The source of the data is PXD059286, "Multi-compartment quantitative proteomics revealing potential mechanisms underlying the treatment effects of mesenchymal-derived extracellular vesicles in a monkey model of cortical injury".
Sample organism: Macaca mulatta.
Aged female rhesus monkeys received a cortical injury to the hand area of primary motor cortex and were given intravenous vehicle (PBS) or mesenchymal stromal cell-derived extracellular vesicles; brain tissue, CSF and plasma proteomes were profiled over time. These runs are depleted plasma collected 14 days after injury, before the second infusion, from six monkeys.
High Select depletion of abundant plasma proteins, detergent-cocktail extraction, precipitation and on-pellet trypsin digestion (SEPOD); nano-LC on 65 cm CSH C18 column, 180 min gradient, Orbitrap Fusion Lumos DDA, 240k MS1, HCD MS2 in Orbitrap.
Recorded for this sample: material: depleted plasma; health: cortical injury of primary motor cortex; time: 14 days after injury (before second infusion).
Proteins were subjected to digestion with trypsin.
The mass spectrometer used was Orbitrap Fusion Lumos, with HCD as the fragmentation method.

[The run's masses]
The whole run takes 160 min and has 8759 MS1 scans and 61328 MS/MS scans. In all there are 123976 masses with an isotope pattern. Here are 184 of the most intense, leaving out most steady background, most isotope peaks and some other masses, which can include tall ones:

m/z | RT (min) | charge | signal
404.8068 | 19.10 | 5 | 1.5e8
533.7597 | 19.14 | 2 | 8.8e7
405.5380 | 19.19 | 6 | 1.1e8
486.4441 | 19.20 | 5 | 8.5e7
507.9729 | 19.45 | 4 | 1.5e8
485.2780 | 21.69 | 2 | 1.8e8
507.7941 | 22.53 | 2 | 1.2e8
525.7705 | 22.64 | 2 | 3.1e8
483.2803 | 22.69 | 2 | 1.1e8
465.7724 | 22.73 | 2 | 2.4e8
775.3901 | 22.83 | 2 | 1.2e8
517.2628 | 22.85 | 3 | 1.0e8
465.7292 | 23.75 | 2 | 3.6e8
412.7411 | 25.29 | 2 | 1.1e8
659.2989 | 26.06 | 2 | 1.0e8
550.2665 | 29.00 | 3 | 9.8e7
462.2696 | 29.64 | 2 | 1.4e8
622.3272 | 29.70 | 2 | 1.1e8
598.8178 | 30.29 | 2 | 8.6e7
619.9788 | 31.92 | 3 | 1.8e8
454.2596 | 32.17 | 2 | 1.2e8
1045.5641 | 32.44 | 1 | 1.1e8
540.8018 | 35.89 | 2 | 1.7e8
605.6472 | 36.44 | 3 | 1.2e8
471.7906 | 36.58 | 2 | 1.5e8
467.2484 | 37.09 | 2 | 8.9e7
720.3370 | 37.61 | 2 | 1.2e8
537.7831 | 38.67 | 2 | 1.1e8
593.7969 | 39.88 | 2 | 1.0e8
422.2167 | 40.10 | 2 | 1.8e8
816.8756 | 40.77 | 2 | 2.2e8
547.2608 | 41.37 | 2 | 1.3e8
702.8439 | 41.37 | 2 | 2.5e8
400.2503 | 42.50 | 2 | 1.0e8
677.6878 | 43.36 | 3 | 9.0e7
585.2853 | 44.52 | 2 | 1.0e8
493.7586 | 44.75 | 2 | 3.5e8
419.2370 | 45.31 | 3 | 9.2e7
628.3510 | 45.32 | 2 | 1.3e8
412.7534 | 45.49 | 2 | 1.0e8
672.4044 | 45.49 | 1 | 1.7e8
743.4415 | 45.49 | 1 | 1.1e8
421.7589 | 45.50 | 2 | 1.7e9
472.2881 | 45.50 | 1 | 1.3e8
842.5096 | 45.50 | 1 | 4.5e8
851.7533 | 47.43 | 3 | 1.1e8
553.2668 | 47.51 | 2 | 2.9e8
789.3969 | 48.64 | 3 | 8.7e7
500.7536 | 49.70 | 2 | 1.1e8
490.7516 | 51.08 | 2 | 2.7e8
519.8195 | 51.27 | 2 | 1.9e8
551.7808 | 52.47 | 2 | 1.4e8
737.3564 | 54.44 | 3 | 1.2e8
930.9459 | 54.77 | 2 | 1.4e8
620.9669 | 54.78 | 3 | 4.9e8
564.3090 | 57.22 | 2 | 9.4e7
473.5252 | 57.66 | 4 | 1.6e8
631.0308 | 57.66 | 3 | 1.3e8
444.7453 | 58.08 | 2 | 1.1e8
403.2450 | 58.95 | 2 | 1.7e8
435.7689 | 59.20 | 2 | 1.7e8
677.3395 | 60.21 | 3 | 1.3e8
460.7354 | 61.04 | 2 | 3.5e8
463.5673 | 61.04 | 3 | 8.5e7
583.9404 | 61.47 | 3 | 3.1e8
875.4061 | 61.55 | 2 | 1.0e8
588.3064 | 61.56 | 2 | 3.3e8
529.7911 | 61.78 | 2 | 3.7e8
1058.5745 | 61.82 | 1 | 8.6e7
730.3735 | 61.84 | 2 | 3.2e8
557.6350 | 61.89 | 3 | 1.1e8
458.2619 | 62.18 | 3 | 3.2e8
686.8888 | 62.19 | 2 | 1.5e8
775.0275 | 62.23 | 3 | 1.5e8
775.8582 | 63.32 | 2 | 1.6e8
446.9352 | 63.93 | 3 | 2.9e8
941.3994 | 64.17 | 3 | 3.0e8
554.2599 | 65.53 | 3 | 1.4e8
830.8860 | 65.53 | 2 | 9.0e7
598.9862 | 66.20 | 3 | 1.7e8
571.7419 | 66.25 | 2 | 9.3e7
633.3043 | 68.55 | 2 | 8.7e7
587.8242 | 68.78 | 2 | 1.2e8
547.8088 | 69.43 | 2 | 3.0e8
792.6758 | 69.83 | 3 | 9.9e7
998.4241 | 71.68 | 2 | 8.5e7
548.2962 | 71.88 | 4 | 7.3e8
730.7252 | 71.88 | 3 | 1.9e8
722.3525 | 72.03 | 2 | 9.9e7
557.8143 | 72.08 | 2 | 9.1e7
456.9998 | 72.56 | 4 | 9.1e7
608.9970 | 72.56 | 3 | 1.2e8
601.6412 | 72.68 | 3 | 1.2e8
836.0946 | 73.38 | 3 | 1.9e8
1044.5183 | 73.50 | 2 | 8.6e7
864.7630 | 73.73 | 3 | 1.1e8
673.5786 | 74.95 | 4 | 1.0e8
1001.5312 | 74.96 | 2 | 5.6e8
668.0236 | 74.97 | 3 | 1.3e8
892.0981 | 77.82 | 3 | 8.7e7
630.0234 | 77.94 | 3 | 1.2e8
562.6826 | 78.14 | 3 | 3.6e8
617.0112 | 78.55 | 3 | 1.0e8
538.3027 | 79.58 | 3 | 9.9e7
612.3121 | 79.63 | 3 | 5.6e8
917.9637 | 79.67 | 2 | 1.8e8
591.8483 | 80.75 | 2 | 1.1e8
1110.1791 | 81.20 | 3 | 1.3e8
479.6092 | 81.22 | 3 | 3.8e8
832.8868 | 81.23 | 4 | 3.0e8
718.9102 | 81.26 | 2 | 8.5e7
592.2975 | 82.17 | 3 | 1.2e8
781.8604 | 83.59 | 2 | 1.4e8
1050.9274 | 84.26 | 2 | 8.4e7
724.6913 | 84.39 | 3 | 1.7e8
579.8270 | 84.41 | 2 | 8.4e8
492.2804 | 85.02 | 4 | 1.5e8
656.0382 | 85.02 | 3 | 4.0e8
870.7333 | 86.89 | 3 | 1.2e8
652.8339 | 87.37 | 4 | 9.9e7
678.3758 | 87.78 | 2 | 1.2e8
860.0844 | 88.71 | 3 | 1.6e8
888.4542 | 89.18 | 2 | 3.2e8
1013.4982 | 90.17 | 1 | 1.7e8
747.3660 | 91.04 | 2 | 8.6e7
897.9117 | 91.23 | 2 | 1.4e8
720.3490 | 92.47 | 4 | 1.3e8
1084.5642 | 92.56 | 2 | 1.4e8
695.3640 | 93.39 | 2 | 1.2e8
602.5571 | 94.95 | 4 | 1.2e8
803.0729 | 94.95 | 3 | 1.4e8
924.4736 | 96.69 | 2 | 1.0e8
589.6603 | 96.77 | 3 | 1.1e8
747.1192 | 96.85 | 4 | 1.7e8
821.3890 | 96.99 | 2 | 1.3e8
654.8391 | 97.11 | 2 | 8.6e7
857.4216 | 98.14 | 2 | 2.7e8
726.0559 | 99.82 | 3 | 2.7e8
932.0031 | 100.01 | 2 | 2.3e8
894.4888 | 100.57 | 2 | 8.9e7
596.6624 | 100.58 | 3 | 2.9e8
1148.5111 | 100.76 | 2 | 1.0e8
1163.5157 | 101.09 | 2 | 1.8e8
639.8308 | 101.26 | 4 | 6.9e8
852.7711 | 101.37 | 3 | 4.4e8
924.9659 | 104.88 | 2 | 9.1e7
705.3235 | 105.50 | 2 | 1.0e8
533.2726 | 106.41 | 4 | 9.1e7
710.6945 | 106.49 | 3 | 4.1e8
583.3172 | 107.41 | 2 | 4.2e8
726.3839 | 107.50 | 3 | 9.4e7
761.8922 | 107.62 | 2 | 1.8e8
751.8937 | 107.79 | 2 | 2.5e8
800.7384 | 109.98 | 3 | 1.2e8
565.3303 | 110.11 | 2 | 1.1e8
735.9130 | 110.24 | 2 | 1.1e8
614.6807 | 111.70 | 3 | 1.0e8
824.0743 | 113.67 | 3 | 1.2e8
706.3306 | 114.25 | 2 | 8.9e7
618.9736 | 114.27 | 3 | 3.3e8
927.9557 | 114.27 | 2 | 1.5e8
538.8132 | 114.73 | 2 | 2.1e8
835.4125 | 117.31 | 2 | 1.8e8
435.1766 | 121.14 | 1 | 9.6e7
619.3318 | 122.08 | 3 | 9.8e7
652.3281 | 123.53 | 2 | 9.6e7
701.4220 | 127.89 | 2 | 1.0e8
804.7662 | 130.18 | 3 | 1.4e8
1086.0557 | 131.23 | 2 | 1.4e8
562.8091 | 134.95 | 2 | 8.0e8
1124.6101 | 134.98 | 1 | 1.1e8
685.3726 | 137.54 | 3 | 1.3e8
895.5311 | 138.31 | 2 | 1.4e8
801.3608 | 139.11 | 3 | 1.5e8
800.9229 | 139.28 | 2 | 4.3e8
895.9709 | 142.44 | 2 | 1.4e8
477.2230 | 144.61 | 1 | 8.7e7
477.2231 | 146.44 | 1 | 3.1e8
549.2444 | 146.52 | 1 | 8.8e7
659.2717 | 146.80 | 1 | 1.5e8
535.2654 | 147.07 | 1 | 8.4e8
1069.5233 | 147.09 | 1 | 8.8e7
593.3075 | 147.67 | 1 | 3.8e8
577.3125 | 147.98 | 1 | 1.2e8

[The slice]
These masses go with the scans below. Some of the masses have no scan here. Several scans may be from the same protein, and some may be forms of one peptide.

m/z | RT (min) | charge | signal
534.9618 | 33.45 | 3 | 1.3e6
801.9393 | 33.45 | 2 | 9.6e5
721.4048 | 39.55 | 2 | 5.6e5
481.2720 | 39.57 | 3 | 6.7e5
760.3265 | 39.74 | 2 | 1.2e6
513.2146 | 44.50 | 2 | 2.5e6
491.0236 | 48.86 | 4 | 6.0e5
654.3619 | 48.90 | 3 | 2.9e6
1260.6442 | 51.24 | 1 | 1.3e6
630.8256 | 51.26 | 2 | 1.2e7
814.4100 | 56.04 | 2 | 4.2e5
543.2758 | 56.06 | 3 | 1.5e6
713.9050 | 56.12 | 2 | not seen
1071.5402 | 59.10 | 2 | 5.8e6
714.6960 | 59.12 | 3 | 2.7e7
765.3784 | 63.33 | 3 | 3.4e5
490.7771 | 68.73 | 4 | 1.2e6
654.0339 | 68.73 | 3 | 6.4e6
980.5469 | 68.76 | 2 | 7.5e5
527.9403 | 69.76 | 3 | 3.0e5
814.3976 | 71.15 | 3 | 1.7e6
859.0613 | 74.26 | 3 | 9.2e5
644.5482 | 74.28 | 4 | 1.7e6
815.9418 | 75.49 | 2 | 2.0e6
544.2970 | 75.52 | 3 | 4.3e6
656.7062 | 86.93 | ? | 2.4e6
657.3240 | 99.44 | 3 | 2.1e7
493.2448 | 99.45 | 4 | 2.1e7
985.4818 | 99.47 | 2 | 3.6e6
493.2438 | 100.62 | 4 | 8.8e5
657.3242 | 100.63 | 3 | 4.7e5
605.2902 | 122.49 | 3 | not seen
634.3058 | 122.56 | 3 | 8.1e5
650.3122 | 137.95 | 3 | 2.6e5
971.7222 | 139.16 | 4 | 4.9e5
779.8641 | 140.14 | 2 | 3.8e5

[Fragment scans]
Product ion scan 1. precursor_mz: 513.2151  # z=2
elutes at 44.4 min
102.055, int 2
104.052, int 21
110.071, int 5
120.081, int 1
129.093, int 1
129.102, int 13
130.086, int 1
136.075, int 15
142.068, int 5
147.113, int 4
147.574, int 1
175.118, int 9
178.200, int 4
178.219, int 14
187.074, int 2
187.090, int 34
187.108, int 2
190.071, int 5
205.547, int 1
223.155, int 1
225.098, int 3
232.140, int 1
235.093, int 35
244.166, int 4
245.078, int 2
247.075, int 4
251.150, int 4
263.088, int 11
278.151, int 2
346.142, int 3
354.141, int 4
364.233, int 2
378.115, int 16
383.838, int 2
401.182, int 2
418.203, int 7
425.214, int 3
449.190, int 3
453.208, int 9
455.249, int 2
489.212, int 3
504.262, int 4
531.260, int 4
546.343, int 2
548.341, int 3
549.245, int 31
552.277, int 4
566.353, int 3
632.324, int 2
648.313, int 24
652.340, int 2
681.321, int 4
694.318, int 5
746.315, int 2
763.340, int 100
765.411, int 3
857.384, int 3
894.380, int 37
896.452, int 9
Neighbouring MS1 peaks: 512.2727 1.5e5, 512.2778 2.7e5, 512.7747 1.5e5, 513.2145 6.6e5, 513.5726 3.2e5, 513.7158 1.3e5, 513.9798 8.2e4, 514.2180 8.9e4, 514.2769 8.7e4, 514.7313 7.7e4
Peptide call: MMDVMQDR [firm]
Peak assignments: 175.118 is y1 | 418.203 is y3 | 549.245 is y4 | 648.313 is y5 | 763.340 is y6 | 894.380 is y7 | 263.088 is b2 | 378.115 is b3 | 401.182 is y3-NH3 | 746.315 is y6-NH3 | 245.078 is b2-H2O | 235.093 is a2 | 247.075 is internal-MD | 346.142 is internal-MDV | 104.052 is M immonium

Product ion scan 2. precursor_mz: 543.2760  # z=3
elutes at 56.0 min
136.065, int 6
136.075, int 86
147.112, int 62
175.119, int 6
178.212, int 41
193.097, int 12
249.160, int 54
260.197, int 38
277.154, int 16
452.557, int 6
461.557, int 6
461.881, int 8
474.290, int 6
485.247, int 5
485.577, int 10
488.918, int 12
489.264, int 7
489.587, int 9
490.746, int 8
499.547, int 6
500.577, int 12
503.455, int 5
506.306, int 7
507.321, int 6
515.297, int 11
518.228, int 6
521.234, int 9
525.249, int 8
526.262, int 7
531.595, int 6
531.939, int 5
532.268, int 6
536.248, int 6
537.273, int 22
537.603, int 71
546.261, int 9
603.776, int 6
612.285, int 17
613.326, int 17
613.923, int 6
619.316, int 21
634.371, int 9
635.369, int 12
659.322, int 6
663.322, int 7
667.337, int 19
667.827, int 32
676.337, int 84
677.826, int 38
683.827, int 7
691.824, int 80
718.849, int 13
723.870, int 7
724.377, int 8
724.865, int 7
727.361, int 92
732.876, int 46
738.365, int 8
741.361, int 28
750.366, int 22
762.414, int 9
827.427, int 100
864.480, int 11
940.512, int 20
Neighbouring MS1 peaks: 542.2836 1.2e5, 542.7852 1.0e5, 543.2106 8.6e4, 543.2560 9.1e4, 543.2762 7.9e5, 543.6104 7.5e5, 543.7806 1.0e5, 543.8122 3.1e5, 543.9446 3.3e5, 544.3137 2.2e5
Peptide call: YLNKEIQNAVNGVK + a calcium ion in place of two protons (+37.947 Da) (site open) [good]
Peak assignments: 147.112 is y1 | 619.316 is y11^2+ | 676.337 is y12^2+ | 732.876 is y13^2+ | 277.154 is b2 | 521.234 is b8^2+ | 663.322 is b11^2+ | 691.824 is b12^2+ | 741.361 is b13^2+ | 546.261 is y10-H2O^2+ | 667.337 is y12-H2O^2+ | 667.827 is y12-NH3^2+ | 723.870 is y13-H2O^2+ | 724.377 is y13-NH3^2+ | 249.160 is a2 | 537.273 is precursor-H2O^3+ | 537.603 is precursor-NH3^3+ | 136.075 is Y immonium

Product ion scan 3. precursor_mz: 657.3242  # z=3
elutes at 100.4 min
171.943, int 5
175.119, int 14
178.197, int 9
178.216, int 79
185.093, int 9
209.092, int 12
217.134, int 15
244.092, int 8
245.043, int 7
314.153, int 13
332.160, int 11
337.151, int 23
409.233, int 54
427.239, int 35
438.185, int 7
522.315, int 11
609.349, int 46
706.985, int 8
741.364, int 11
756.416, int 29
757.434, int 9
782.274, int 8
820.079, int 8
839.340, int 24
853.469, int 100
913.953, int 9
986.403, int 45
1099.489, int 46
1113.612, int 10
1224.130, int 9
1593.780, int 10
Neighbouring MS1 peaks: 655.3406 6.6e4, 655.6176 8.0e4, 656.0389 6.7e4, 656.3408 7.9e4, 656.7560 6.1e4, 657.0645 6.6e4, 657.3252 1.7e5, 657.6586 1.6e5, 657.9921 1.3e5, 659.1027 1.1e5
Peptide call: EPQDSYHFLPFSLPHR [good]
Peak assignments: 175.119 is y1 | 409.233 is y3 | 522.315 is y4 | 609.349 is y5 | 756.416 is y6 | 853.469 is y7 | 427.239 is y7^2+ | 1113.612 is y9 | 209.092 is b2-H2O | 337.151 is b3-H2O | 839.340 is b7-H2O | 986.403 is b8-H2O | 1099.489 is b9-H2O | 244.092 is internal-QD | 314.153 is internal-PFS-H2O | 332.160 is internal-PFS

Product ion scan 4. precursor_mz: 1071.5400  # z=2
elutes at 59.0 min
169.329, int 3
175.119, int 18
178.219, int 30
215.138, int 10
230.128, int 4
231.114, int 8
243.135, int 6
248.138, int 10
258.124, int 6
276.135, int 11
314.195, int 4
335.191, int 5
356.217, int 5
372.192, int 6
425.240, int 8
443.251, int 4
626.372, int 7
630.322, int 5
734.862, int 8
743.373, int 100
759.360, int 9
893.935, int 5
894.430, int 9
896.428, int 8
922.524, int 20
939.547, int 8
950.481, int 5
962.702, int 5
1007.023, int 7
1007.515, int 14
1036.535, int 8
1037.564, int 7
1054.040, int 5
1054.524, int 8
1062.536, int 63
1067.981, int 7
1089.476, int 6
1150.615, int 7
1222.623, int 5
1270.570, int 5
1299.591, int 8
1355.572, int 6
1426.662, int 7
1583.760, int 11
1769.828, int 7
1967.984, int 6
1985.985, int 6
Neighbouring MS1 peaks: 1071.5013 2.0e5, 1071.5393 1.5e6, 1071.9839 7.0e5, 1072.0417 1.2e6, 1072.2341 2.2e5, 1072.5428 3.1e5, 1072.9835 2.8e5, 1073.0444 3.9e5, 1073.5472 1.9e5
Peptide call: EILSVDC[Carbamidomethyl]SANNPAQAQLRR [good]
Peak assignments: 175.119 is y1 | 939.547 is y8 | 743.373 is y13^2+ | 893.935 is y16^2+ | 950.481 is y17^2+ | 1007.023 is y18^2+ | 243.135 is b2 | 356.217 is b3 | 443.251 is b4 | 1089.476 is b10 | 1967.984 is b18 | 314.195 is y2-NH3 | 626.372 is y5-NH3 | 922.524 is y8-NH3 | 1150.615 is y10-NH3 | 734.862 is y13-NH3^2+ | 1583.760 is y14-NH3 | 1769.828 is y16-NH3 | 425.240 is b4-H2O | 215.138 is a2 | 1062.536 is precursor-H2O^2+ | 894.430 is y16^2+ isotope

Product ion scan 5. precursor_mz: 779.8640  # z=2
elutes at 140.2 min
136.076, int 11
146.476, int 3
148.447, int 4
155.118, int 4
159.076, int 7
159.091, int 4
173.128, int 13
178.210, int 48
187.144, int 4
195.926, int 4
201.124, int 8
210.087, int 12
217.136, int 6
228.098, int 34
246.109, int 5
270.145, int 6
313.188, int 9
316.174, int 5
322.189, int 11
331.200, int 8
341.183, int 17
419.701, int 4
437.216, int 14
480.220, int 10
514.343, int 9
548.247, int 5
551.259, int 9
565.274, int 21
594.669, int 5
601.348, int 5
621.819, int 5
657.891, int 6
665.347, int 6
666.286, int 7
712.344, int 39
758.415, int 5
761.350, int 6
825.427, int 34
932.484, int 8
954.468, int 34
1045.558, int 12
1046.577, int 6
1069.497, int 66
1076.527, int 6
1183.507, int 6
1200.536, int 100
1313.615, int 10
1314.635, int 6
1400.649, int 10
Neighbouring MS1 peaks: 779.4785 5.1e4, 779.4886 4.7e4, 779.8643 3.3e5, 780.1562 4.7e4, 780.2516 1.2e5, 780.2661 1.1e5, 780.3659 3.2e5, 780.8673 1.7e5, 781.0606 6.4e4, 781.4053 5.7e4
Peptide call: ASSIMDELFQDRF [firm]
Peak assignments: 322.189 is y2 | 437.216 is y3 | 565.274 is y4 | 712.344 is y5 | 825.427 is y6 | 954.468 is y7 | 1069.497 is y8 | 1200.536 is y9 | 1313.615 is y10 | 1400.649 is y11 | 159.076 is b2 | 246.109 is b3 | 548.247 is y4-NH3 | 1183.507 is y9-NH3 | 228.098 is b3-H2O | 341.183 is b4-H2O | 173.128 is internal-SI-CO | 201.124 is internal-SI

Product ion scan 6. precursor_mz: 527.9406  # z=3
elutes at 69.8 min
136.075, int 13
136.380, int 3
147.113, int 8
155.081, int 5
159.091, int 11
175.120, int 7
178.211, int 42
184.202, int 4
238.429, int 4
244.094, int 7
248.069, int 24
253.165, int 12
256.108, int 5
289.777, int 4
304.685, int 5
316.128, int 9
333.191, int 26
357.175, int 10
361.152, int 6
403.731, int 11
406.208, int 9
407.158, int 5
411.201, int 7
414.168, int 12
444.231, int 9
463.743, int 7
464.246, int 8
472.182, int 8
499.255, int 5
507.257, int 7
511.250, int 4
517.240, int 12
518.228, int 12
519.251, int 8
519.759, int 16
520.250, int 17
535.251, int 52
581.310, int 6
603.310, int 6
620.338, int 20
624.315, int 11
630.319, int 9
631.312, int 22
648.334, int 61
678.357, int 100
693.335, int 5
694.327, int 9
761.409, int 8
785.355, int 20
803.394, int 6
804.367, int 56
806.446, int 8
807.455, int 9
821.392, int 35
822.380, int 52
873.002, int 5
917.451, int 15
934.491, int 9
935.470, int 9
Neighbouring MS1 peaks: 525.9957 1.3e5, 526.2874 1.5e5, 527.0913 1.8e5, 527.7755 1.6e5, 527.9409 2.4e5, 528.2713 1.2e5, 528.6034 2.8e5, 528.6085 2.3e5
Peptide call: KYNELLQS[Dehydrated]YQWK [good]
Peak assignments: 147.113 is y1 | 333.191 is y2 | 624.315 is y4 | 693.335 is y5 | 821.392 is y6 | 411.201 is y6^2+ | 406.208 is b3 | 535.251 is b4 | 648.334 is b5 | 804.367 is y6-NH3 | 917.451 is y7-NH3 | 517.240 is b4-H2O | 518.228 is b4-NH3 | 630.319 is b5-H2O | 631.312 is b5-NH3 | 507.257 is a4 | 620.338 is a5 | 244.094 is internal-NE | 357.175 is internal-NEL | 361.152 is internal-QS[Dehydrated]Y | 407.158 is internal-YNE | 136.075 is Y immonium | 159.091 is W immonium

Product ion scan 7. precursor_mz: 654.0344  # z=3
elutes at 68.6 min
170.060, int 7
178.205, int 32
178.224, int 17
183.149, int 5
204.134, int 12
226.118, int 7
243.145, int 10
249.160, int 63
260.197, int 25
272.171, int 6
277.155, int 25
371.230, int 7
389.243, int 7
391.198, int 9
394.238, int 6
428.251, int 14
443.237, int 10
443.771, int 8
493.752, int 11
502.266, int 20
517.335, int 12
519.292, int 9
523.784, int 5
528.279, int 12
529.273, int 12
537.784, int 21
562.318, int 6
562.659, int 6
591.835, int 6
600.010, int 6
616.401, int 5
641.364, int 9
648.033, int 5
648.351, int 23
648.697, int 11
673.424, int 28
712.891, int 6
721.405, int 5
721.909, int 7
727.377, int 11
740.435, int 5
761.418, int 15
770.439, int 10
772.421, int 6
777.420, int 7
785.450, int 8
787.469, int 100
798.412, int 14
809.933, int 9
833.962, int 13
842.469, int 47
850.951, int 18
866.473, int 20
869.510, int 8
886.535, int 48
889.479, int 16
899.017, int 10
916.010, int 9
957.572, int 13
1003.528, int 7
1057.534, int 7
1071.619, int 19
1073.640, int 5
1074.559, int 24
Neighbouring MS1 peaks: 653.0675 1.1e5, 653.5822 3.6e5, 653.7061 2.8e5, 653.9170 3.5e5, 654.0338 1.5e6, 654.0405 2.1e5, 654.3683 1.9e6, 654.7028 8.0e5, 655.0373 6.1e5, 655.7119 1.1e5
Against scan 2, this peptide measures about 332.28 Da heavier. Recurring here: that scan's b2. Moved by the same mass, divided by the ion's charge: that scan's y11^2+ to 785.450 (y14^2+ here), y12^2+ to 842.469 (y15^2+ here), y13^2+ to 899.017 (y16^2+ here).
Peptide call: YLNKEIQNAVNGVKEIK [firm]
Peak assignments: 260.197 is y2 | 389.243 is y3 | 517.335 is y4 | 616.401 is y5 | 673.424 is y6 | 787.469 is y7 | 394.238 is y7^2+ | 886.535 is y8 | 443.771 is y8^2+ | 957.572 is y9 | 1071.619 is y10 | 721.405 is y13^2+ | 785.450 is y14^2+ | 842.469 is y15^2+ | 899.017 is y16^2+ | 277.155 is b2 | 391.198 is b3 | 519.292 is b4 | 761.418 is b6 | 889.479 is b7 | 1003.528 is b8 | 502.266 is b8^2+ | 1074.559 is b9 | 537.784 is b9^2+ | 850.951 is b15^2+ | 371.230 is y3-H2O | 770.439 is y7-NH3 | 869.510 is y8-NH3 | 712.891 is y13-NH3^2+ | 833.962 is y15-NH3^2+ | 493.752 is b8-NH3^2+ | 1057.534 is b9-NH3 | 529.273 is b9-NH3^2+ | 777.420 is b14-H2O^2+ | 249.160 is a2 | 648.033 is precursor-H2O^3+ | 243.145 is internal-NK | 721.909 is y13^2+ isotope

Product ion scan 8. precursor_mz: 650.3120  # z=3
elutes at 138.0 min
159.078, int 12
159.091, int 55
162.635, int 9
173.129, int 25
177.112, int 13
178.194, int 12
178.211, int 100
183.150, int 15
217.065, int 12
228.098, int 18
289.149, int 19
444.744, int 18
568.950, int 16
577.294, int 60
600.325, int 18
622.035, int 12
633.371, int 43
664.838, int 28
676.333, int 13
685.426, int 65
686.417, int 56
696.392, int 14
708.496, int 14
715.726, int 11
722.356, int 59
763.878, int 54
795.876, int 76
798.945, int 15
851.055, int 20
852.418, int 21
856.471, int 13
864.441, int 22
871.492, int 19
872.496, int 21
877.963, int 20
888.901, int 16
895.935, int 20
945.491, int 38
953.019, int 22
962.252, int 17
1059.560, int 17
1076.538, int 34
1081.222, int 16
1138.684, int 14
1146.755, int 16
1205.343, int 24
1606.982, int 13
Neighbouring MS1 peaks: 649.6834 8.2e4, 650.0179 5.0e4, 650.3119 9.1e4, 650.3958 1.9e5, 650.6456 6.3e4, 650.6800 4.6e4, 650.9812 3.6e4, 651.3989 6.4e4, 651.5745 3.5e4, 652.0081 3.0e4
Peptide call: ASSIM[Oxidation]DELFQDRFFAR [good]
Peak assignments: 696.392 is y5 | 600.325 is y9^2+ | 664.838 is y10^2+ | 722.356 is y11^2+ | 795.876 is y12^2+ | 852.418 is y13^2+ | 895.935 is y14^2+ | 159.078 is b2 | 763.878 is y12-CH4SO^2+ | 228.098 is b3-H2O

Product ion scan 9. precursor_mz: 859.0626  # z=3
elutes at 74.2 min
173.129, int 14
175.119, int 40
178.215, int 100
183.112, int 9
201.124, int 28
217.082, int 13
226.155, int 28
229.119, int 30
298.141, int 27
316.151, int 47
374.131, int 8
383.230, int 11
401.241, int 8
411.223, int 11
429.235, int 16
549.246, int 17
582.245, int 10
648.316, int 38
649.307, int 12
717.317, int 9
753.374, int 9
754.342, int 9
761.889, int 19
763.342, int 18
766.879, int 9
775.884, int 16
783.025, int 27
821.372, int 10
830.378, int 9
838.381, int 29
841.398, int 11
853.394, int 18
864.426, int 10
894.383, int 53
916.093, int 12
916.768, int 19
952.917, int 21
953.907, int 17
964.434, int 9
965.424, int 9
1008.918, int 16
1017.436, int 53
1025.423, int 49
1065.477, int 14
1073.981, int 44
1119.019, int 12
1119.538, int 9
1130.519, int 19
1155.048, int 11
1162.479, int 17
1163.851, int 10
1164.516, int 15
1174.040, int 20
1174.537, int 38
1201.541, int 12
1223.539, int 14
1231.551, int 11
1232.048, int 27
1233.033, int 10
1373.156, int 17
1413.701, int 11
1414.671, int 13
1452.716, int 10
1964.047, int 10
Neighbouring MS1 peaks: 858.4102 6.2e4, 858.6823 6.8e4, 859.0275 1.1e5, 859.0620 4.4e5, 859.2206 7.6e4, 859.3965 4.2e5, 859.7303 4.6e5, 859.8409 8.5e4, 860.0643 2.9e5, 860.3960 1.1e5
Against scan 1, the neutral mass is about 1549.75 Da heavier. Recurring here: that scan's y1, y4, y5, y6 and y7.
Peptide call: IDSLLENDRQQTHMMDVMQDR [firm]
Peak assignments: 175.119 is y1 | 549.246 is y4 | 648.316 is y5 | 763.342 is y6 | 894.383 is y7 | 1025.423 is y8 | 1162.479 is y9 | 838.381 is y13^2+ | 952.917 is y15^2+ | 1017.436 is y16^2+ | 1073.981 is y17^2+ | 1130.519 is y18^2+ | 1174.040 is y19^2+ | 783.025 is y19^3+ | 1231.551 is y20^2+ | 821.372 is y20^3+ | 229.119 is b2 | 316.151 is b3 | 429.235 is b4 | 1413.701 is b12 | 775.884 is b13^2+ | 841.398 is b14^2+ | 964.434 is b16^2+ | 1008.918 is y16-NH3^2+ | 298.141 is b3-H2O | 411.223 is b4-H2O | 766.879 is b13-H2O^2+ | 201.124 is a2 | 401.241 is a4 | 853.394 is precursor-NH3^3+ | 1174.537 is y19^2+ isotope | 1232.048 is y20^2+ isotope

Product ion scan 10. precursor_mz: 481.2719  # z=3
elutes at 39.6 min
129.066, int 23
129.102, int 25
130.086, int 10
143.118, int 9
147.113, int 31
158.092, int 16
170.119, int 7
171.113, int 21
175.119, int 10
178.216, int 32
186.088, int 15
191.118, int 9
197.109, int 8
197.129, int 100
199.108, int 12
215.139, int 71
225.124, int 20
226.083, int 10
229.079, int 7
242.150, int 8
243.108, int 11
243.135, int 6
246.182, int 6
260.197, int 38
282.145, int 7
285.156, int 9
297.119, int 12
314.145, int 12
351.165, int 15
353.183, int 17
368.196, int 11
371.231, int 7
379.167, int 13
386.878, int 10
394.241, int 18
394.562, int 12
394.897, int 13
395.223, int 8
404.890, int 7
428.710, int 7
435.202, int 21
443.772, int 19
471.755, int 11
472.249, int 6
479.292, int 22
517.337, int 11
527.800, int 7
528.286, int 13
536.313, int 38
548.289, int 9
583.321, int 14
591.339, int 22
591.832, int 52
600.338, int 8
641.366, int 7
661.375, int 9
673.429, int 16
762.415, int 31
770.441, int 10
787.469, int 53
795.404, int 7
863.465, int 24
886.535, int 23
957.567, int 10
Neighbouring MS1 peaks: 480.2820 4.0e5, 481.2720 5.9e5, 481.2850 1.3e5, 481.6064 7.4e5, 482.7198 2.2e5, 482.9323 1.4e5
Against scan 7, this peptide measures about 518.29 Da lighter. Recurring here: that scan's y2, y4, y6, y7, y7^2+, y8, y8^2+ and y9. Shifted by that mass: that scan's b6 to 243.135 (b2 here).
Peptide call: EIQNAVNGVKEIK [firm]
Peak assignments: 147.113 is y1 | 260.197 is y2 | 517.337 is y4 | 673.429 is y6 | 787.469 is y7 | 394.241 is y7^2+ | 886.535 is y8 | 443.772 is y8^2+ | 957.567 is y9 | 479.292 is y9^2+ | 536.313 is y10^2+ | 600.338 is y11^2+ | 243.135 is b2 | 129.102 is y1-H2O | 130.086 is y1-NH3 | 371.231 is y3-H2O | 770.441 is y7-NH3 | 527.800 is y10-NH3^2+ | 591.339 is y11-H2O^2+ | 591.832 is y11-NH3^2+ | 225.124 is b2-H2O | 353.183 is b3-H2O | 215.139 is a2 | 143.118 is internal-AV-CO | 158.092 is internal-NA-CO | 171.113 is internal-AV | 186.088 is internal-NA | 242.150 is internal-IQ | 243.108 is internal-QN | 285.156 is internal-NAV | 314.145 is internal-QNA

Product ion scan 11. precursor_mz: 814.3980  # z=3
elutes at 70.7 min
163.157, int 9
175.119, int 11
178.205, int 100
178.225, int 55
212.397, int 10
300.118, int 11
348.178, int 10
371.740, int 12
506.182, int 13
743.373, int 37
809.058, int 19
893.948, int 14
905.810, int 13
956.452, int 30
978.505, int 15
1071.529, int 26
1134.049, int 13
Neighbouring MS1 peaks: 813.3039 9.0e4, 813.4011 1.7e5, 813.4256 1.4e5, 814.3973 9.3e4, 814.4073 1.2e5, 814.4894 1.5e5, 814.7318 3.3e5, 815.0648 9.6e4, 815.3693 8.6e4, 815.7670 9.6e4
Peptide call: C[Pyro-carbamidomethyl]REILSVDC[Carbamidomethyl]SANNPAQAQLRR [speculative]
Peak assignments: 175.119 is y1 | 743.373 is y13^2+ | 893.948 is y16^2+ | 1071.529 is y19^2+ | 300.118 is b2 | 956.452 is b8 | 1134.049 is b20^2+

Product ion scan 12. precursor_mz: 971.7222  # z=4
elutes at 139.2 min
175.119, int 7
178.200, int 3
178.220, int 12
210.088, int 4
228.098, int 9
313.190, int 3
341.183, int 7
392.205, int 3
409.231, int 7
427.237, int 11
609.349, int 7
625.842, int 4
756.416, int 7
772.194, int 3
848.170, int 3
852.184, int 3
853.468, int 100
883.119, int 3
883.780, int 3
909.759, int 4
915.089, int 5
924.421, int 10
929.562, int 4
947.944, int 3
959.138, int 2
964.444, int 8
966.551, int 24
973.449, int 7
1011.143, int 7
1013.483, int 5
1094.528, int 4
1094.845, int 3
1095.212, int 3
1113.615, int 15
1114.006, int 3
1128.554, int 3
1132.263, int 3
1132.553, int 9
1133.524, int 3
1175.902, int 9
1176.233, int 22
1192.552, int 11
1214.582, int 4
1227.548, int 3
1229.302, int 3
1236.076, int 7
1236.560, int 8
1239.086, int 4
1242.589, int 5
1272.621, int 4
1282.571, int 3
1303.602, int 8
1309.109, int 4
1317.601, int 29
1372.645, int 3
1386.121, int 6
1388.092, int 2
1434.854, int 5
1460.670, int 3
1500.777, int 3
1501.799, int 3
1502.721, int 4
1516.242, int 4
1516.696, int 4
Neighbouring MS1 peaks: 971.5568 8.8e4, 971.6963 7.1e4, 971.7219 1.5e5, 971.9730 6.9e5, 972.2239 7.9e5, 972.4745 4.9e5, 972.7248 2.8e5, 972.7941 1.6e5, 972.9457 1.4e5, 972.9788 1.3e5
Relative to scan 3, the neutral mass is about 1913.91 Da heavier. Recurring here: scan 3's y1, y3, y5, y6, y7, y7^2+ and y9.
Peptide call: ASSIMDELFQDRFFAREPQDSYHFLPFSLPHR [good]
Peak assignments: 175.119 is y1 | 409.231 is y3 | 609.349 is y5 | 756.416 is y6 | 853.468 is y7 | 427.237 is y7^2+ | 966.551 is y8 | 1113.615 is y9 | 625.842 is y10^2+ | 1500.777 is y12 | 883.119 is y21^3+ | 1175.902 is y28^3+ | 1242.589 is y30^3+ | 1192.552 is b20^2+ | 1236.076 is b21^2+ | 1317.601 is b22^2+ | 1386.121 is b23^2+ | 924.421 is b23^3+ | 973.449 is b24^3+ | 1011.143 is b25^3+ | 392.205 is y3-NH3 | 228.098 is b3-H2O | 341.183 is b4-H2O | 1013.483 is b17-H2O^2+ | 1227.548 is b21-NH3^2+ | 1176.233 is y28^3+ isotope

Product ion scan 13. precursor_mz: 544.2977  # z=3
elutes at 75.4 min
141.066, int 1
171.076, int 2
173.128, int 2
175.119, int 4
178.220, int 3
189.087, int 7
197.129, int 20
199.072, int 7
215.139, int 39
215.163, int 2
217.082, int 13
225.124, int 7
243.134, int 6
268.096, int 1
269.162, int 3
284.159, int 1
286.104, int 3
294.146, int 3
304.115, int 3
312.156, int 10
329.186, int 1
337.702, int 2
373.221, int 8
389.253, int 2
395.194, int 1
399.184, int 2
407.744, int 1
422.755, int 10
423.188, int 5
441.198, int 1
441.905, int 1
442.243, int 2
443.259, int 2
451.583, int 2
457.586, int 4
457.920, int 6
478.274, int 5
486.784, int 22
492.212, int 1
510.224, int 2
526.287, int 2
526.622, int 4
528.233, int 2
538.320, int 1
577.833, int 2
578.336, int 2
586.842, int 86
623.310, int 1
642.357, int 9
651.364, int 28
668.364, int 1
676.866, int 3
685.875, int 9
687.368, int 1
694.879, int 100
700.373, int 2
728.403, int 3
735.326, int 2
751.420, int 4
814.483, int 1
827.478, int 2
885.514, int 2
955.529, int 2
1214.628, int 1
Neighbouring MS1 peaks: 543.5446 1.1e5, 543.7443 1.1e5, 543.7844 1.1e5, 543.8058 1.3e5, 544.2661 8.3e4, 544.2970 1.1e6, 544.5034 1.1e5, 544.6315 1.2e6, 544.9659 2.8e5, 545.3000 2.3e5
Peptide call: ELSESLQVAERLTR [firm]
Peak assignments: 175.119 is y1 | 389.253 is y3 | 337.702 is y5^2+ | 373.221 is y6^2+ | 422.755 is y7^2+ | 486.784 is y8^2+ | 586.842 is y10^2+ | 651.364 is y11^2+ | 694.879 is y12^2+ | 751.420 is y13^2+ | 243.134 is b2 | 329.186 is y5-NH3^2+ | 728.403 is y6-NH3 | 827.478 is y7-NH3 | 955.529 is y8-NH3 | 478.274 is y8-NH3^2+ | 577.833 is y10-H2O^2+ | 642.357 is y11-H2O^2+ | 685.875 is y12-H2O^2+ | 225.124 is b2-H2O | 312.156 is b3-H2O | 441.198 is b4-H2O | 528.233 is b5-H2O | 215.139 is a2 | 189.087 is internal-SE-CO | 199.072 is internal-SE-H2O | 217.082 is internal-SE | 286.104 is internal-SES-H2O | 304.115 is internal-SES | 578.336 is y10-H2O^2+ isotope

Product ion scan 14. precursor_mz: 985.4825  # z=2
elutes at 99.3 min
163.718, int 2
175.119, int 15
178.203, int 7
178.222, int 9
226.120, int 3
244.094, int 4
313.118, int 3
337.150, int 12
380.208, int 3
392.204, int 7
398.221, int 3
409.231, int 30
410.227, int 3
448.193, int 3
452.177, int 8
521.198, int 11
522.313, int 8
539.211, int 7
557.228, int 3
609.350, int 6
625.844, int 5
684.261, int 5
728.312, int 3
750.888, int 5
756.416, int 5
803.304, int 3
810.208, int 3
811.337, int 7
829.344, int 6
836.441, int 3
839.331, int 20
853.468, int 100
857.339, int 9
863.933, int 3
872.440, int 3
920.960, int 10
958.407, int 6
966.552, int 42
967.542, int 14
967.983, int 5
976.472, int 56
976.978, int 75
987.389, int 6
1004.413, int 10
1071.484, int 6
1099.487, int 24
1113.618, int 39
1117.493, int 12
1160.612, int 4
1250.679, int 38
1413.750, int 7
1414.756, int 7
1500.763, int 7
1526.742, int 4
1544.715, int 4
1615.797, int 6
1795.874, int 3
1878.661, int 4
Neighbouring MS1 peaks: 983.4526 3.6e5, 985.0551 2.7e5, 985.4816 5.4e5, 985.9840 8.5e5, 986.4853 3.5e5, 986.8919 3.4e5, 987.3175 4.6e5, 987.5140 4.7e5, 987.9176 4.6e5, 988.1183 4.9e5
Same neutral mass as scan 3, in a different charge state. Shared peaks include that scan's y1, y3, y4, y5, y6, y7 and y9.
Peptide call: EPQDSYHFLPFSLPHR [firm]
Peak assignments: 175.119 is y1 | 409.231 is y3 | 522.313 is y4 | 609.350 is y5 | 756.416 is y6 | 853.468 is y7 | 966.552 is y8 | 1113.618 is y9 | 1250.679 is y10 | 625.844 is y10^2+ | 1413.750 is y11 | 1500.763 is y12 | 750.888 is y12^2+ | 1615.797 is y13 | 872.440 is y14^2+ | 920.960 is y15^2+ | 557.228 is b5 | 857.339 is b7 | 1004.413 is b8 | 1117.493 is b9 | 392.204 is y3-NH3 | 836.441 is y7-NH3 | 863.933 is y14-NH3^2+ | 337.150 is b3-H2O | 452.177 is b4-H2O | 539.211 is b5-H2O | 839.331 is b7-H2O | 987.389 is b8-NH3 | 1099.487 is b9-H2O | 1544.715 is b13-NH3 | 829.344 is a7 | 976.472 is precursor-H2O^2+ | 976.978 is precursor-NH3^2+ | 226.120 is internal-PQ | 244.094 is internal-QD | 398.221 is internal-HFL | 1414.756 is y11 isotope

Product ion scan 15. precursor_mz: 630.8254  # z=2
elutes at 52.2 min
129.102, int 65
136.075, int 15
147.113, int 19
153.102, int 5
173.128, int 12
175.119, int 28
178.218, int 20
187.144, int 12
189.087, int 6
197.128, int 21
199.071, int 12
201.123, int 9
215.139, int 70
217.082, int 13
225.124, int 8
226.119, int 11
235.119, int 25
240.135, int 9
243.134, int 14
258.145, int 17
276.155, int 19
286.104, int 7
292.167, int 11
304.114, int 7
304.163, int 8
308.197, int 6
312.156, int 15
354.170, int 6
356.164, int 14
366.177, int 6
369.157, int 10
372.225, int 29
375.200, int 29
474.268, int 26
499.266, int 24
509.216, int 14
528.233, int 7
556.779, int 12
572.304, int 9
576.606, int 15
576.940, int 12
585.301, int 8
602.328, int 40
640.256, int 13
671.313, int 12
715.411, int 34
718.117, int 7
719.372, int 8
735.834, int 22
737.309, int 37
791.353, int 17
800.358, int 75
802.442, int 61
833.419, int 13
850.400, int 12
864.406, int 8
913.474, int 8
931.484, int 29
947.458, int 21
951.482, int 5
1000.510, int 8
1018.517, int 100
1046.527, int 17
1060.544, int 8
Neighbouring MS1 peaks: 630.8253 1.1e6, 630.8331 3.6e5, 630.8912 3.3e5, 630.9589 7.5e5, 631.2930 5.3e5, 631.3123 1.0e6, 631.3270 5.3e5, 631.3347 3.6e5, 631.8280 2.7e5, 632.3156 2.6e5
Peptide call: ELSESLQVAER [firm]
Peak assignments: 175.119 is y1 | 304.163 is y2 | 375.200 is y3 | 474.268 is y4 | 602.328 is y5 | 715.411 is y6 | 802.442 is y7 | 931.484 is y8 | 1018.517 is y9 | 243.134 is b2 | 585.301 is y5-NH3 | 913.474 is y8-H2O | 1000.510 is y9-H2O | 225.124 is b2-H2O | 312.156 is b3-H2O | 528.233 is b5-H2O | 215.139 is a2 | 286.104 is internal-SES-H2O | 304.114 is internal-SES

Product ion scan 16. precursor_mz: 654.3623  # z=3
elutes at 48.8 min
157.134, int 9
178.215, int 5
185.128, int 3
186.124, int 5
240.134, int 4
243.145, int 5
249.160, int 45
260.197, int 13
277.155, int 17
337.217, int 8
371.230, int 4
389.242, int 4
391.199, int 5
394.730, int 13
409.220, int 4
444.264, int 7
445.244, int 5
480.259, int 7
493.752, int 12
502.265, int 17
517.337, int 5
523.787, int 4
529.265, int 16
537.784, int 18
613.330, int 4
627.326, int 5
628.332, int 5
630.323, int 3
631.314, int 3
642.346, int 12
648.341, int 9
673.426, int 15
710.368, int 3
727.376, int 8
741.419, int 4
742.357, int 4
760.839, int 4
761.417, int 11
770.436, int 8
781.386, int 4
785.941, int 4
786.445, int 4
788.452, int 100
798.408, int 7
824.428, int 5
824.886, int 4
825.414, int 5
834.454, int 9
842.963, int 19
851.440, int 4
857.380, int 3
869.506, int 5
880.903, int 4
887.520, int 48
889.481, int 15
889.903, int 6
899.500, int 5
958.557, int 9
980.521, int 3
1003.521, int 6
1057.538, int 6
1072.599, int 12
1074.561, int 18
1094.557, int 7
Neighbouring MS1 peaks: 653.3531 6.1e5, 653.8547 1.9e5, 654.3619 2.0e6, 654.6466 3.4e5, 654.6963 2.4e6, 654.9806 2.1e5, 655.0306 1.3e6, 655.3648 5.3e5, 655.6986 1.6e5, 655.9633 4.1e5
Against scan 7, the neutral mass is about 0.98 Da heavier. The peaks in common include that scan's b8, b8^2+, b9, b9^2+, y2, y3, y4 and y6. Moved by the same mass, divided by the ion's charge: scan 7's b15^2+ to 851.440, y7 to 788.452, y7^2+ to 394.730, y8 to 887.520, y8^2+ to 444.264.
Peptide call: YLNKEIQNAVN[Deamidated]GVKEIK [firm]
Peak assignments: 260.197 is y2 | 389.242 is y3 | 517.337 is y4 | 673.426 is y6 | 337.217 is y6^2+ | 788.452 is y7 | 394.730 is y7^2+ | 887.520 is y8 | 444.264 is y8^2+ | 958.557 is y9 | 1072.599 is y10 | 785.941 is y14^2+ | 842.963 is y15^2+ | 899.500 is y16^2+ | 277.155 is b2 | 391.199 is b3 | 648.341 is b5 | 761.417 is b6 | 889.481 is b7 | 445.244 is b7^2+ | 1003.521 is b8 | 502.265 is b8^2+ | 1074.561 is b9 | 537.784 is b9^2+ | 851.440 is b15^2+ | 371.230 is y3-H2O | 770.436 is y7-H2O | 869.506 is y8-H2O | 834.454 is y15-NH3^2+ | 630.323 is b5-H2O | 631.314 is b5-NH3 | 493.752 is b8-NH3^2+ | 1057.538 is b9-NH3 | 529.265 is b9-NH3^2+ | 249.160 is a2 | 243.145 is internal-NK | 786.445 is y14^2+ isotope

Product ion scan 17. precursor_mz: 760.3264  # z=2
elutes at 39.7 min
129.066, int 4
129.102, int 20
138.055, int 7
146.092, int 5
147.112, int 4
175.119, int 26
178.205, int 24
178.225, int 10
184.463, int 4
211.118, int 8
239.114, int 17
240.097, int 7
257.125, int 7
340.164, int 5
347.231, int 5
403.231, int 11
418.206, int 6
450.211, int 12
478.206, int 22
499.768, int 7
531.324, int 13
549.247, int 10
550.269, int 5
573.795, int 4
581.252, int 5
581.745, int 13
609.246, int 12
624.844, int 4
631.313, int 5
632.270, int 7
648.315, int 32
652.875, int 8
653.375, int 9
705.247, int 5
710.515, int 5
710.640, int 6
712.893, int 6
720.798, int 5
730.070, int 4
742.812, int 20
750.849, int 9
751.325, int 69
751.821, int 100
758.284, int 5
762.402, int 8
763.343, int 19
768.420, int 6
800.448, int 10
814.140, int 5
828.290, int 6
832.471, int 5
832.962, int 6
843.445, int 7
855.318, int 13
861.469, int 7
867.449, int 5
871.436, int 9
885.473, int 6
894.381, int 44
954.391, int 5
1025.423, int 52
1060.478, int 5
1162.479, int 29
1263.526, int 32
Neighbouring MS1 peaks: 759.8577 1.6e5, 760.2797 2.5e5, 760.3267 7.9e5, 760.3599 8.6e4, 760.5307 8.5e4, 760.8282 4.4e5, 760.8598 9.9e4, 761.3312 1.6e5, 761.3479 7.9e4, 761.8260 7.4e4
Relative to scan 1, the neutral mass is about 494.22 Da heavier. The peaks in common include scan 1's y1, y3, y4, y5, y6 and y7.
Peptide call: QQTHMMDVMQDR [firm]
Peak assignments: 175.119 is y1 | 418.206 is y3 | 549.247 is y4 | 648.315 is y5 | 763.343 is y6 | 894.381 is y7 | 1025.423 is y8 | 1162.479 is y9 | 581.745 is y9^2+ | 1263.526 is y10 | 632.270 is y10^2+ | 257.125 is b2 | 239.114 is b2-H2O | 240.097 is b2-NH3 | 340.164 is b3-H2O | 478.206 is b4-NH3 | 609.246 is b5-NH3 | 855.318 is b7-NH3 | 954.391 is b8-NH3 | 751.325 is precursor-H2O^2+ | 751.821 is precursor-NH3^2+

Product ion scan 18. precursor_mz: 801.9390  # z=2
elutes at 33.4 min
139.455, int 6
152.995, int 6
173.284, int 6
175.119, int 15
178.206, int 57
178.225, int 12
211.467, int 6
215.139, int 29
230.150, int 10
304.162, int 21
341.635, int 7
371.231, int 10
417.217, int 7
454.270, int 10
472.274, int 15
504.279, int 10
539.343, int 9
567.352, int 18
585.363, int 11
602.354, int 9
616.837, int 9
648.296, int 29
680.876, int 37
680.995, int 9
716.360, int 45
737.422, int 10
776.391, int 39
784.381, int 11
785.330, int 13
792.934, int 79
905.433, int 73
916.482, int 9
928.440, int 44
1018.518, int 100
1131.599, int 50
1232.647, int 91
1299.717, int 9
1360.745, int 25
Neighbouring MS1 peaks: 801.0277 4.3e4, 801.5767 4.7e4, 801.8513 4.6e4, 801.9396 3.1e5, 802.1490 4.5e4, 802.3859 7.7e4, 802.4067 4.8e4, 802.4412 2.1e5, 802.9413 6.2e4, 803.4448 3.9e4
Peptide call: EIKTLIEKTNEER [firm]
Peak assignments: 175.119 is y1 | 304.162 is y2 | 648.296 is y5 | 776.391 is y6 | 905.433 is y7 | 1018.518 is y8 | 1131.599 is y9 | 1232.647 is y10 | 1360.745 is y11 | 680.876 is y11^2+ | 737.422 is y12^2+ | 371.231 is b3 | 472.274 is b4 | 585.363 is b5 | 1299.717 is b11 | 454.270 is b4-H2O | 567.352 is b5-H2O | 215.139 is a2 | 792.934 is precursor-H2O^2+ | 230.150 is internal-KT

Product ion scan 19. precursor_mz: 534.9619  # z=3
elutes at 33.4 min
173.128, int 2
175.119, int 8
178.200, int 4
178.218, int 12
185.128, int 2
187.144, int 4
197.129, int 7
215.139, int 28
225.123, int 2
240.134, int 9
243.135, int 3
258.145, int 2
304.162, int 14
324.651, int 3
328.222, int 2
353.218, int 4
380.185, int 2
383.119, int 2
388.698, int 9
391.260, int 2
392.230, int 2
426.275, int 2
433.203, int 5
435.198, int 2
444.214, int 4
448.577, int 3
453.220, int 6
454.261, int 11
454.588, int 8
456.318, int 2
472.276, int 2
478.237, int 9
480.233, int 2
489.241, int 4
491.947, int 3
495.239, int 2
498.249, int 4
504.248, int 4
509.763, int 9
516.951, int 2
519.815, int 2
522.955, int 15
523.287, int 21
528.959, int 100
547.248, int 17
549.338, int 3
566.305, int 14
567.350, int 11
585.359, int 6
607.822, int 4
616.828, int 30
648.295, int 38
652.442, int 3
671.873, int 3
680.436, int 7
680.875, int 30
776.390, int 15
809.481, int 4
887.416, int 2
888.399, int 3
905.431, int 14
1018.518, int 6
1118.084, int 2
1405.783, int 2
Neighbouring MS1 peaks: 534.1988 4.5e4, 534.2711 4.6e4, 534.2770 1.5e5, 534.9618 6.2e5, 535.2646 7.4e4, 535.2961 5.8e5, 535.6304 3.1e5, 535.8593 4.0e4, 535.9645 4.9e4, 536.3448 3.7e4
Same neutral mass as scan 18, in a different charge state and at about the same time. The peaks in common include that scan's b5, y1, y2, y5, y6, y7, y8 and y11^2+.
Peptide call: EIKTLIEKTNEER [firm]
Peak assignments: 175.119 is y1 | 304.162 is y2 | 433.203 is y3 | 547.248 is y4 | 648.295 is y5 | 324.651 is y5^2+ | 776.390 is y6 | 388.698 is y6^2+ | 905.431 is y7 | 453.220 is y7^2+ | 1018.518 is y8 | 509.763 is y8^2+ | 566.305 is y9^2+ | 616.828 is y10^2+ | 680.875 is y11^2+ | 491.947 is y12^3+ | 243.135 is b2 | 472.276 is b4 | 585.359 is b5 | 380.185 is y6-NH3^2+ | 887.416 is y7-H2O | 888.399 is y7-NH3 | 444.214 is y7-H2O^2+ | 607.822 is y10-H2O^2+ | 671.873 is y11-H2O^2+ | 225.123 is b2-H2O | 353.218 is b3-H2O | 567.350 is b5-H2O | 680.436 is b6-H2O | 809.481 is b7-H2O | 519.815 is b9-H2O^2+ | 215.139 is a2 | 528.959 is precursor-H2O^3+ | 240.134 is internal-EK-H2O | 258.145 is internal-EK | 328.222 is internal-TLI | 456.318 is internal-IKTL

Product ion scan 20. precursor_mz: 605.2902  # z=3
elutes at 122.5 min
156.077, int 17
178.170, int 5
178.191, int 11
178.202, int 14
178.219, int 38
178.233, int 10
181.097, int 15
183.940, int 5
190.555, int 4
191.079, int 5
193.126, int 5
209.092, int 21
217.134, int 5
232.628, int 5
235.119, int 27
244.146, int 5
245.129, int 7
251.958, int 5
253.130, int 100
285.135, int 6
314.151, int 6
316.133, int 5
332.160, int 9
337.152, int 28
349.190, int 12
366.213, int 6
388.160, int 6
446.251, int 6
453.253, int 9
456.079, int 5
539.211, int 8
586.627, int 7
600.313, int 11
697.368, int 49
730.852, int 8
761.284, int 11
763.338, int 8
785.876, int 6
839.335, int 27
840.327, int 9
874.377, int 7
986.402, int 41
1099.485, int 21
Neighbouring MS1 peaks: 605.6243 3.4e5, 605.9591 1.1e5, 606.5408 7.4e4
Relative to scan 14, the neutral mass is about 156.10 Da lighter. Moved by the same mass: that scan's y3 to 253.130 (y2 here), y4 to 366.213 (y3 here), y5 to 453.253 (y4 here), y6 to 600.313 (y5 here), y7 to 697.368 (y6 here).
Peptide call: EPQDSYHFLPFSLPH [good]
Peak assignments: 156.077 is y1 | 253.130 is y2 | 366.213 is y3 | 453.253 is y4 | 600.313 is y5 | 697.368 is y6 | 349.190 is y6^2+ | 235.119 is y2-H2O | 785.876 is y13-NH3^2+ | 209.092 is b2-H2O | 337.152 is b3-H2O | 539.211 is b5-H2O | 839.335 is b7-H2O | 840.327 is b7-NH3 | 986.402 is b8-H2O | 1099.485 is b9-H2O | 217.134 is internal-PF-CO | 245.129 is internal-PF | 285.135 is internal-HF | 314.151 is internal-PFS-H2O | 332.160 is internal-PFS | 388.160 is internal-SYH

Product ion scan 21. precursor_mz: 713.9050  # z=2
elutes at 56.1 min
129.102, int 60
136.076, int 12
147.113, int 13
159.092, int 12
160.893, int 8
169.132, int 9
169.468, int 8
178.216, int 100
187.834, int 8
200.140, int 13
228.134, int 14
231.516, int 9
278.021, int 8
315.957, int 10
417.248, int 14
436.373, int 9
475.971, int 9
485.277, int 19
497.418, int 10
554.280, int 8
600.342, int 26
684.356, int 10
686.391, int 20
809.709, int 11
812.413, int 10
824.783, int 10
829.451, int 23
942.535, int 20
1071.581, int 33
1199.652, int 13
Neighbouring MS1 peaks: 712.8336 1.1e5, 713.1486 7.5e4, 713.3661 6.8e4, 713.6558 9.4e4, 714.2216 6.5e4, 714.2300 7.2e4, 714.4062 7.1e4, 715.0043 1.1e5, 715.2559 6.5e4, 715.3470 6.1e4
Peptide call: LNKEIQNAVNGVK [firm]
Peak assignments: 147.113 is y1 | 417.248 is y4 | 829.451 is y8 | 942.535 is y9 | 1071.581 is y10 | 600.342 is y11^2+ | 228.134 is b2 | 485.277 is b4 | 129.102 is y1-H2O | 684.356 is y7-NH3 | 812.413 is y8-NH3 | 200.140 is a2

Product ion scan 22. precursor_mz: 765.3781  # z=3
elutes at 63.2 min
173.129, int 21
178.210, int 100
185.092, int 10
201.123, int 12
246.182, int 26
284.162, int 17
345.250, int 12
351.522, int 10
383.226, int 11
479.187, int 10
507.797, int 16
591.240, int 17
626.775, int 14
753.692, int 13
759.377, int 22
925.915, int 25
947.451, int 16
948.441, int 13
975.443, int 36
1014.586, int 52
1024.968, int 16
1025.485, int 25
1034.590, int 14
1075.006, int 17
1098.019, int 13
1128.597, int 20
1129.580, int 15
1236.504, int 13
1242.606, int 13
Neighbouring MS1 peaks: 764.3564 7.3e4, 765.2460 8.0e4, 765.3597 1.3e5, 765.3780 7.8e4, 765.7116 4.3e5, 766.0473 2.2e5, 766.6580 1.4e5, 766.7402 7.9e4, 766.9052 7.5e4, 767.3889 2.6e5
Peptide call: VTTVASHTSDSGVPSGVTEVVVK + a calcium ion in place of two protons (+37.947 Da) (site open) [tentative]
Peak assignments: 246.182 is y2 | 345.250 is y3 | 173.129 is y3^2+ | 1014.586 is y10 | 507.797 is y10^2+ | 947.451 is y19^2+ | 1098.019 is y22^2+ | 201.123 is b2 | 591.240 is b12^2+ | 925.915 is b19^2+ | 975.443 is b20^2+ | 1024.968 is b21^2+ | 284.162 is b3-H2O | 383.226 is b4-H2O | 759.377 is precursor-H2O^3+ | 185.092 is internal-PS

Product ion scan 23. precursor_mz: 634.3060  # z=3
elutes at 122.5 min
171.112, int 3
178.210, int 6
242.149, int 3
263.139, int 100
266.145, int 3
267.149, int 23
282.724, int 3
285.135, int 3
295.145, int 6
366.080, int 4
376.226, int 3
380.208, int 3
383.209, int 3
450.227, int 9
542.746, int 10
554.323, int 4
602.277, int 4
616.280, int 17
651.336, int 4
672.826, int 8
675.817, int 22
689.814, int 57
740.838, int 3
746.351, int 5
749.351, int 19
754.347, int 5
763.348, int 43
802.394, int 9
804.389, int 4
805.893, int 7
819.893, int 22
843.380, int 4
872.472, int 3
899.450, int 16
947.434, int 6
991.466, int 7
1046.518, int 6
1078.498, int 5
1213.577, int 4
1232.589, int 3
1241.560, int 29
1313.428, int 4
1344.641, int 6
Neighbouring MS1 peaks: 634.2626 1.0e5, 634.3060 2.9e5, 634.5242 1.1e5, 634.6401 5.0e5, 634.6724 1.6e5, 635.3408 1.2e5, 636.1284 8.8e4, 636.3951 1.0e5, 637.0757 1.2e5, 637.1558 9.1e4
Peptide call: FFAREPQDSYHFLPF [firm]
Peak assignments: 263.139 is y2 | 376.226 is y3 | 295.145 is b2 | 991.466 is b8 | 1078.498 is b9 | 1241.560 is b10 | 689.814 is b11^2+ | 763.348 is b12^2+ | 819.893 is b13^2+ | 754.347 is b12-H2O^2+ | 267.149 is a2 | 285.135 is internal-HF

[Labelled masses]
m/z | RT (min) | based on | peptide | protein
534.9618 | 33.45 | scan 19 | EIKTLIEKTNEER | CLU
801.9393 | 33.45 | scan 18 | EIKTLIEKTNEER | CLU
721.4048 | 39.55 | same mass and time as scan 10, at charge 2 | EIQNAVNGVKEIK | CLU
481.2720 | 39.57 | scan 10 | EIQNAVNGVKEIK | CLU
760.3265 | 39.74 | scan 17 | QQTHMMDVMQDR | CLU
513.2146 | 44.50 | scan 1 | MMDVMQDR | CLU
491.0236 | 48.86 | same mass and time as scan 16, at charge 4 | YLNKEIQNAVN[Deamidated]GVKEIK | CLU
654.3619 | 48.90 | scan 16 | YLNKEIQNAVN[Deamidated]GVKEIK | CLU
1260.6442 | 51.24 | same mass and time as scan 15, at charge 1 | ELSESLQVAER | CLU
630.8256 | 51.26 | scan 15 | ELSESLQVAER | CLU
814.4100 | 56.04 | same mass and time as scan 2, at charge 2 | YLNKEIQNAVNGVK with a calcium ion in place of two protons (+37.947 Da); the site is not settled | CLU
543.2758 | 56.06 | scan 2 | YLNKEIQNAVNGVK and a calcium ion in place of two protons (+37.947 Da), position not fixed by the fragments | CLU
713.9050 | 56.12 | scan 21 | LNKEIQNAVNGVK | CLU
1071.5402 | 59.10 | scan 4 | EILSVDC[Carbamidomethyl]SANNPAQAQLRR | CLU
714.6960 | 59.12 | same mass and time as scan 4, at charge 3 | EILSVDC[Carbamidomethyl]SANNPAQAQLRR | CLU
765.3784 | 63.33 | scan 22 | VTTVASHTSDSGVPSGVTEVVVK with a calcium ion in place of two protons (+37.947 Da); the site is not settled (only a guess) | CLU, if the peptide is right
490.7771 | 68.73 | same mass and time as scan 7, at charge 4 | YLNKEIQNAVNGVKEIK | CLU
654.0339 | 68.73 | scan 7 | YLNKEIQNAVNGVKEIK | CLU
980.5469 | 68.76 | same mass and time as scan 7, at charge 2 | YLNKEIQNAVNGVKEIK | CLU
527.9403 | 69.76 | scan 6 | KYNELLQS[Dehydrated]YQWK | CLU
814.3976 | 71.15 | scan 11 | C[Pyro-carbamidomethyl]REILSVDC[Carbamidomethyl]SANNPAQAQLRR (only a guess) | CLU, if the peptide is right
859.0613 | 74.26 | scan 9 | IDSLLENDRQQTHMMDVMQDR | CLU
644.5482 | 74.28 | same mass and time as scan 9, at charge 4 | IDSLLENDRQQTHMMDVMQDR | CLU
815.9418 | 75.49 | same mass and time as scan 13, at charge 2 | ELSESLQVAERLTR | CLU
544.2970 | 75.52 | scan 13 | ELSESLQVAERLTR | CLU
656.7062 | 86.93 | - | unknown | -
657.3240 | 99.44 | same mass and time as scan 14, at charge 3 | EPQDSYHFLPFSLPHR | CLU
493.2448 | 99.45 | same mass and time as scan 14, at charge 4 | EPQDSYHFLPFSLPHR | CLU
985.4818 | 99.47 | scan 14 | EPQDSYHFLPFSLPHR | CLU
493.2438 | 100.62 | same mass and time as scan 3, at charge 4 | EPQDSYHFLPFSLPHR | CLU
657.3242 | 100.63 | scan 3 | EPQDSYHFLPFSLPHR | CLU
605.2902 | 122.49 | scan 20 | EPQDSYHFLPFSLPH | CLU
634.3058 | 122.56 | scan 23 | FFAREPQDSYHFLPF | CLU
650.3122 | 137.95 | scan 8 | ASSIM[Oxidation]DELFQDRFFAR | CLU
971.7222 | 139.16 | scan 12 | ASSIMDELFQDRFFAREPQDSYHFLPFSLPHR | CLU
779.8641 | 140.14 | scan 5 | ASSIMDELFQDRF | CLU

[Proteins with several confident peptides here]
- Scans 1, 2, 3, 4, 5, 6, 7, 8, 9, 10, 12, 13, 14, 15, 16, 17, 18, 19, 20, 21 and 23: 18 peptides of Clusterin (CLU, A0A5F7ZJ02). These scans cover residues 81-107, 199-219, 223-254 and 347-391 of its 489 residues. Scans 11 and 22 may belong here too.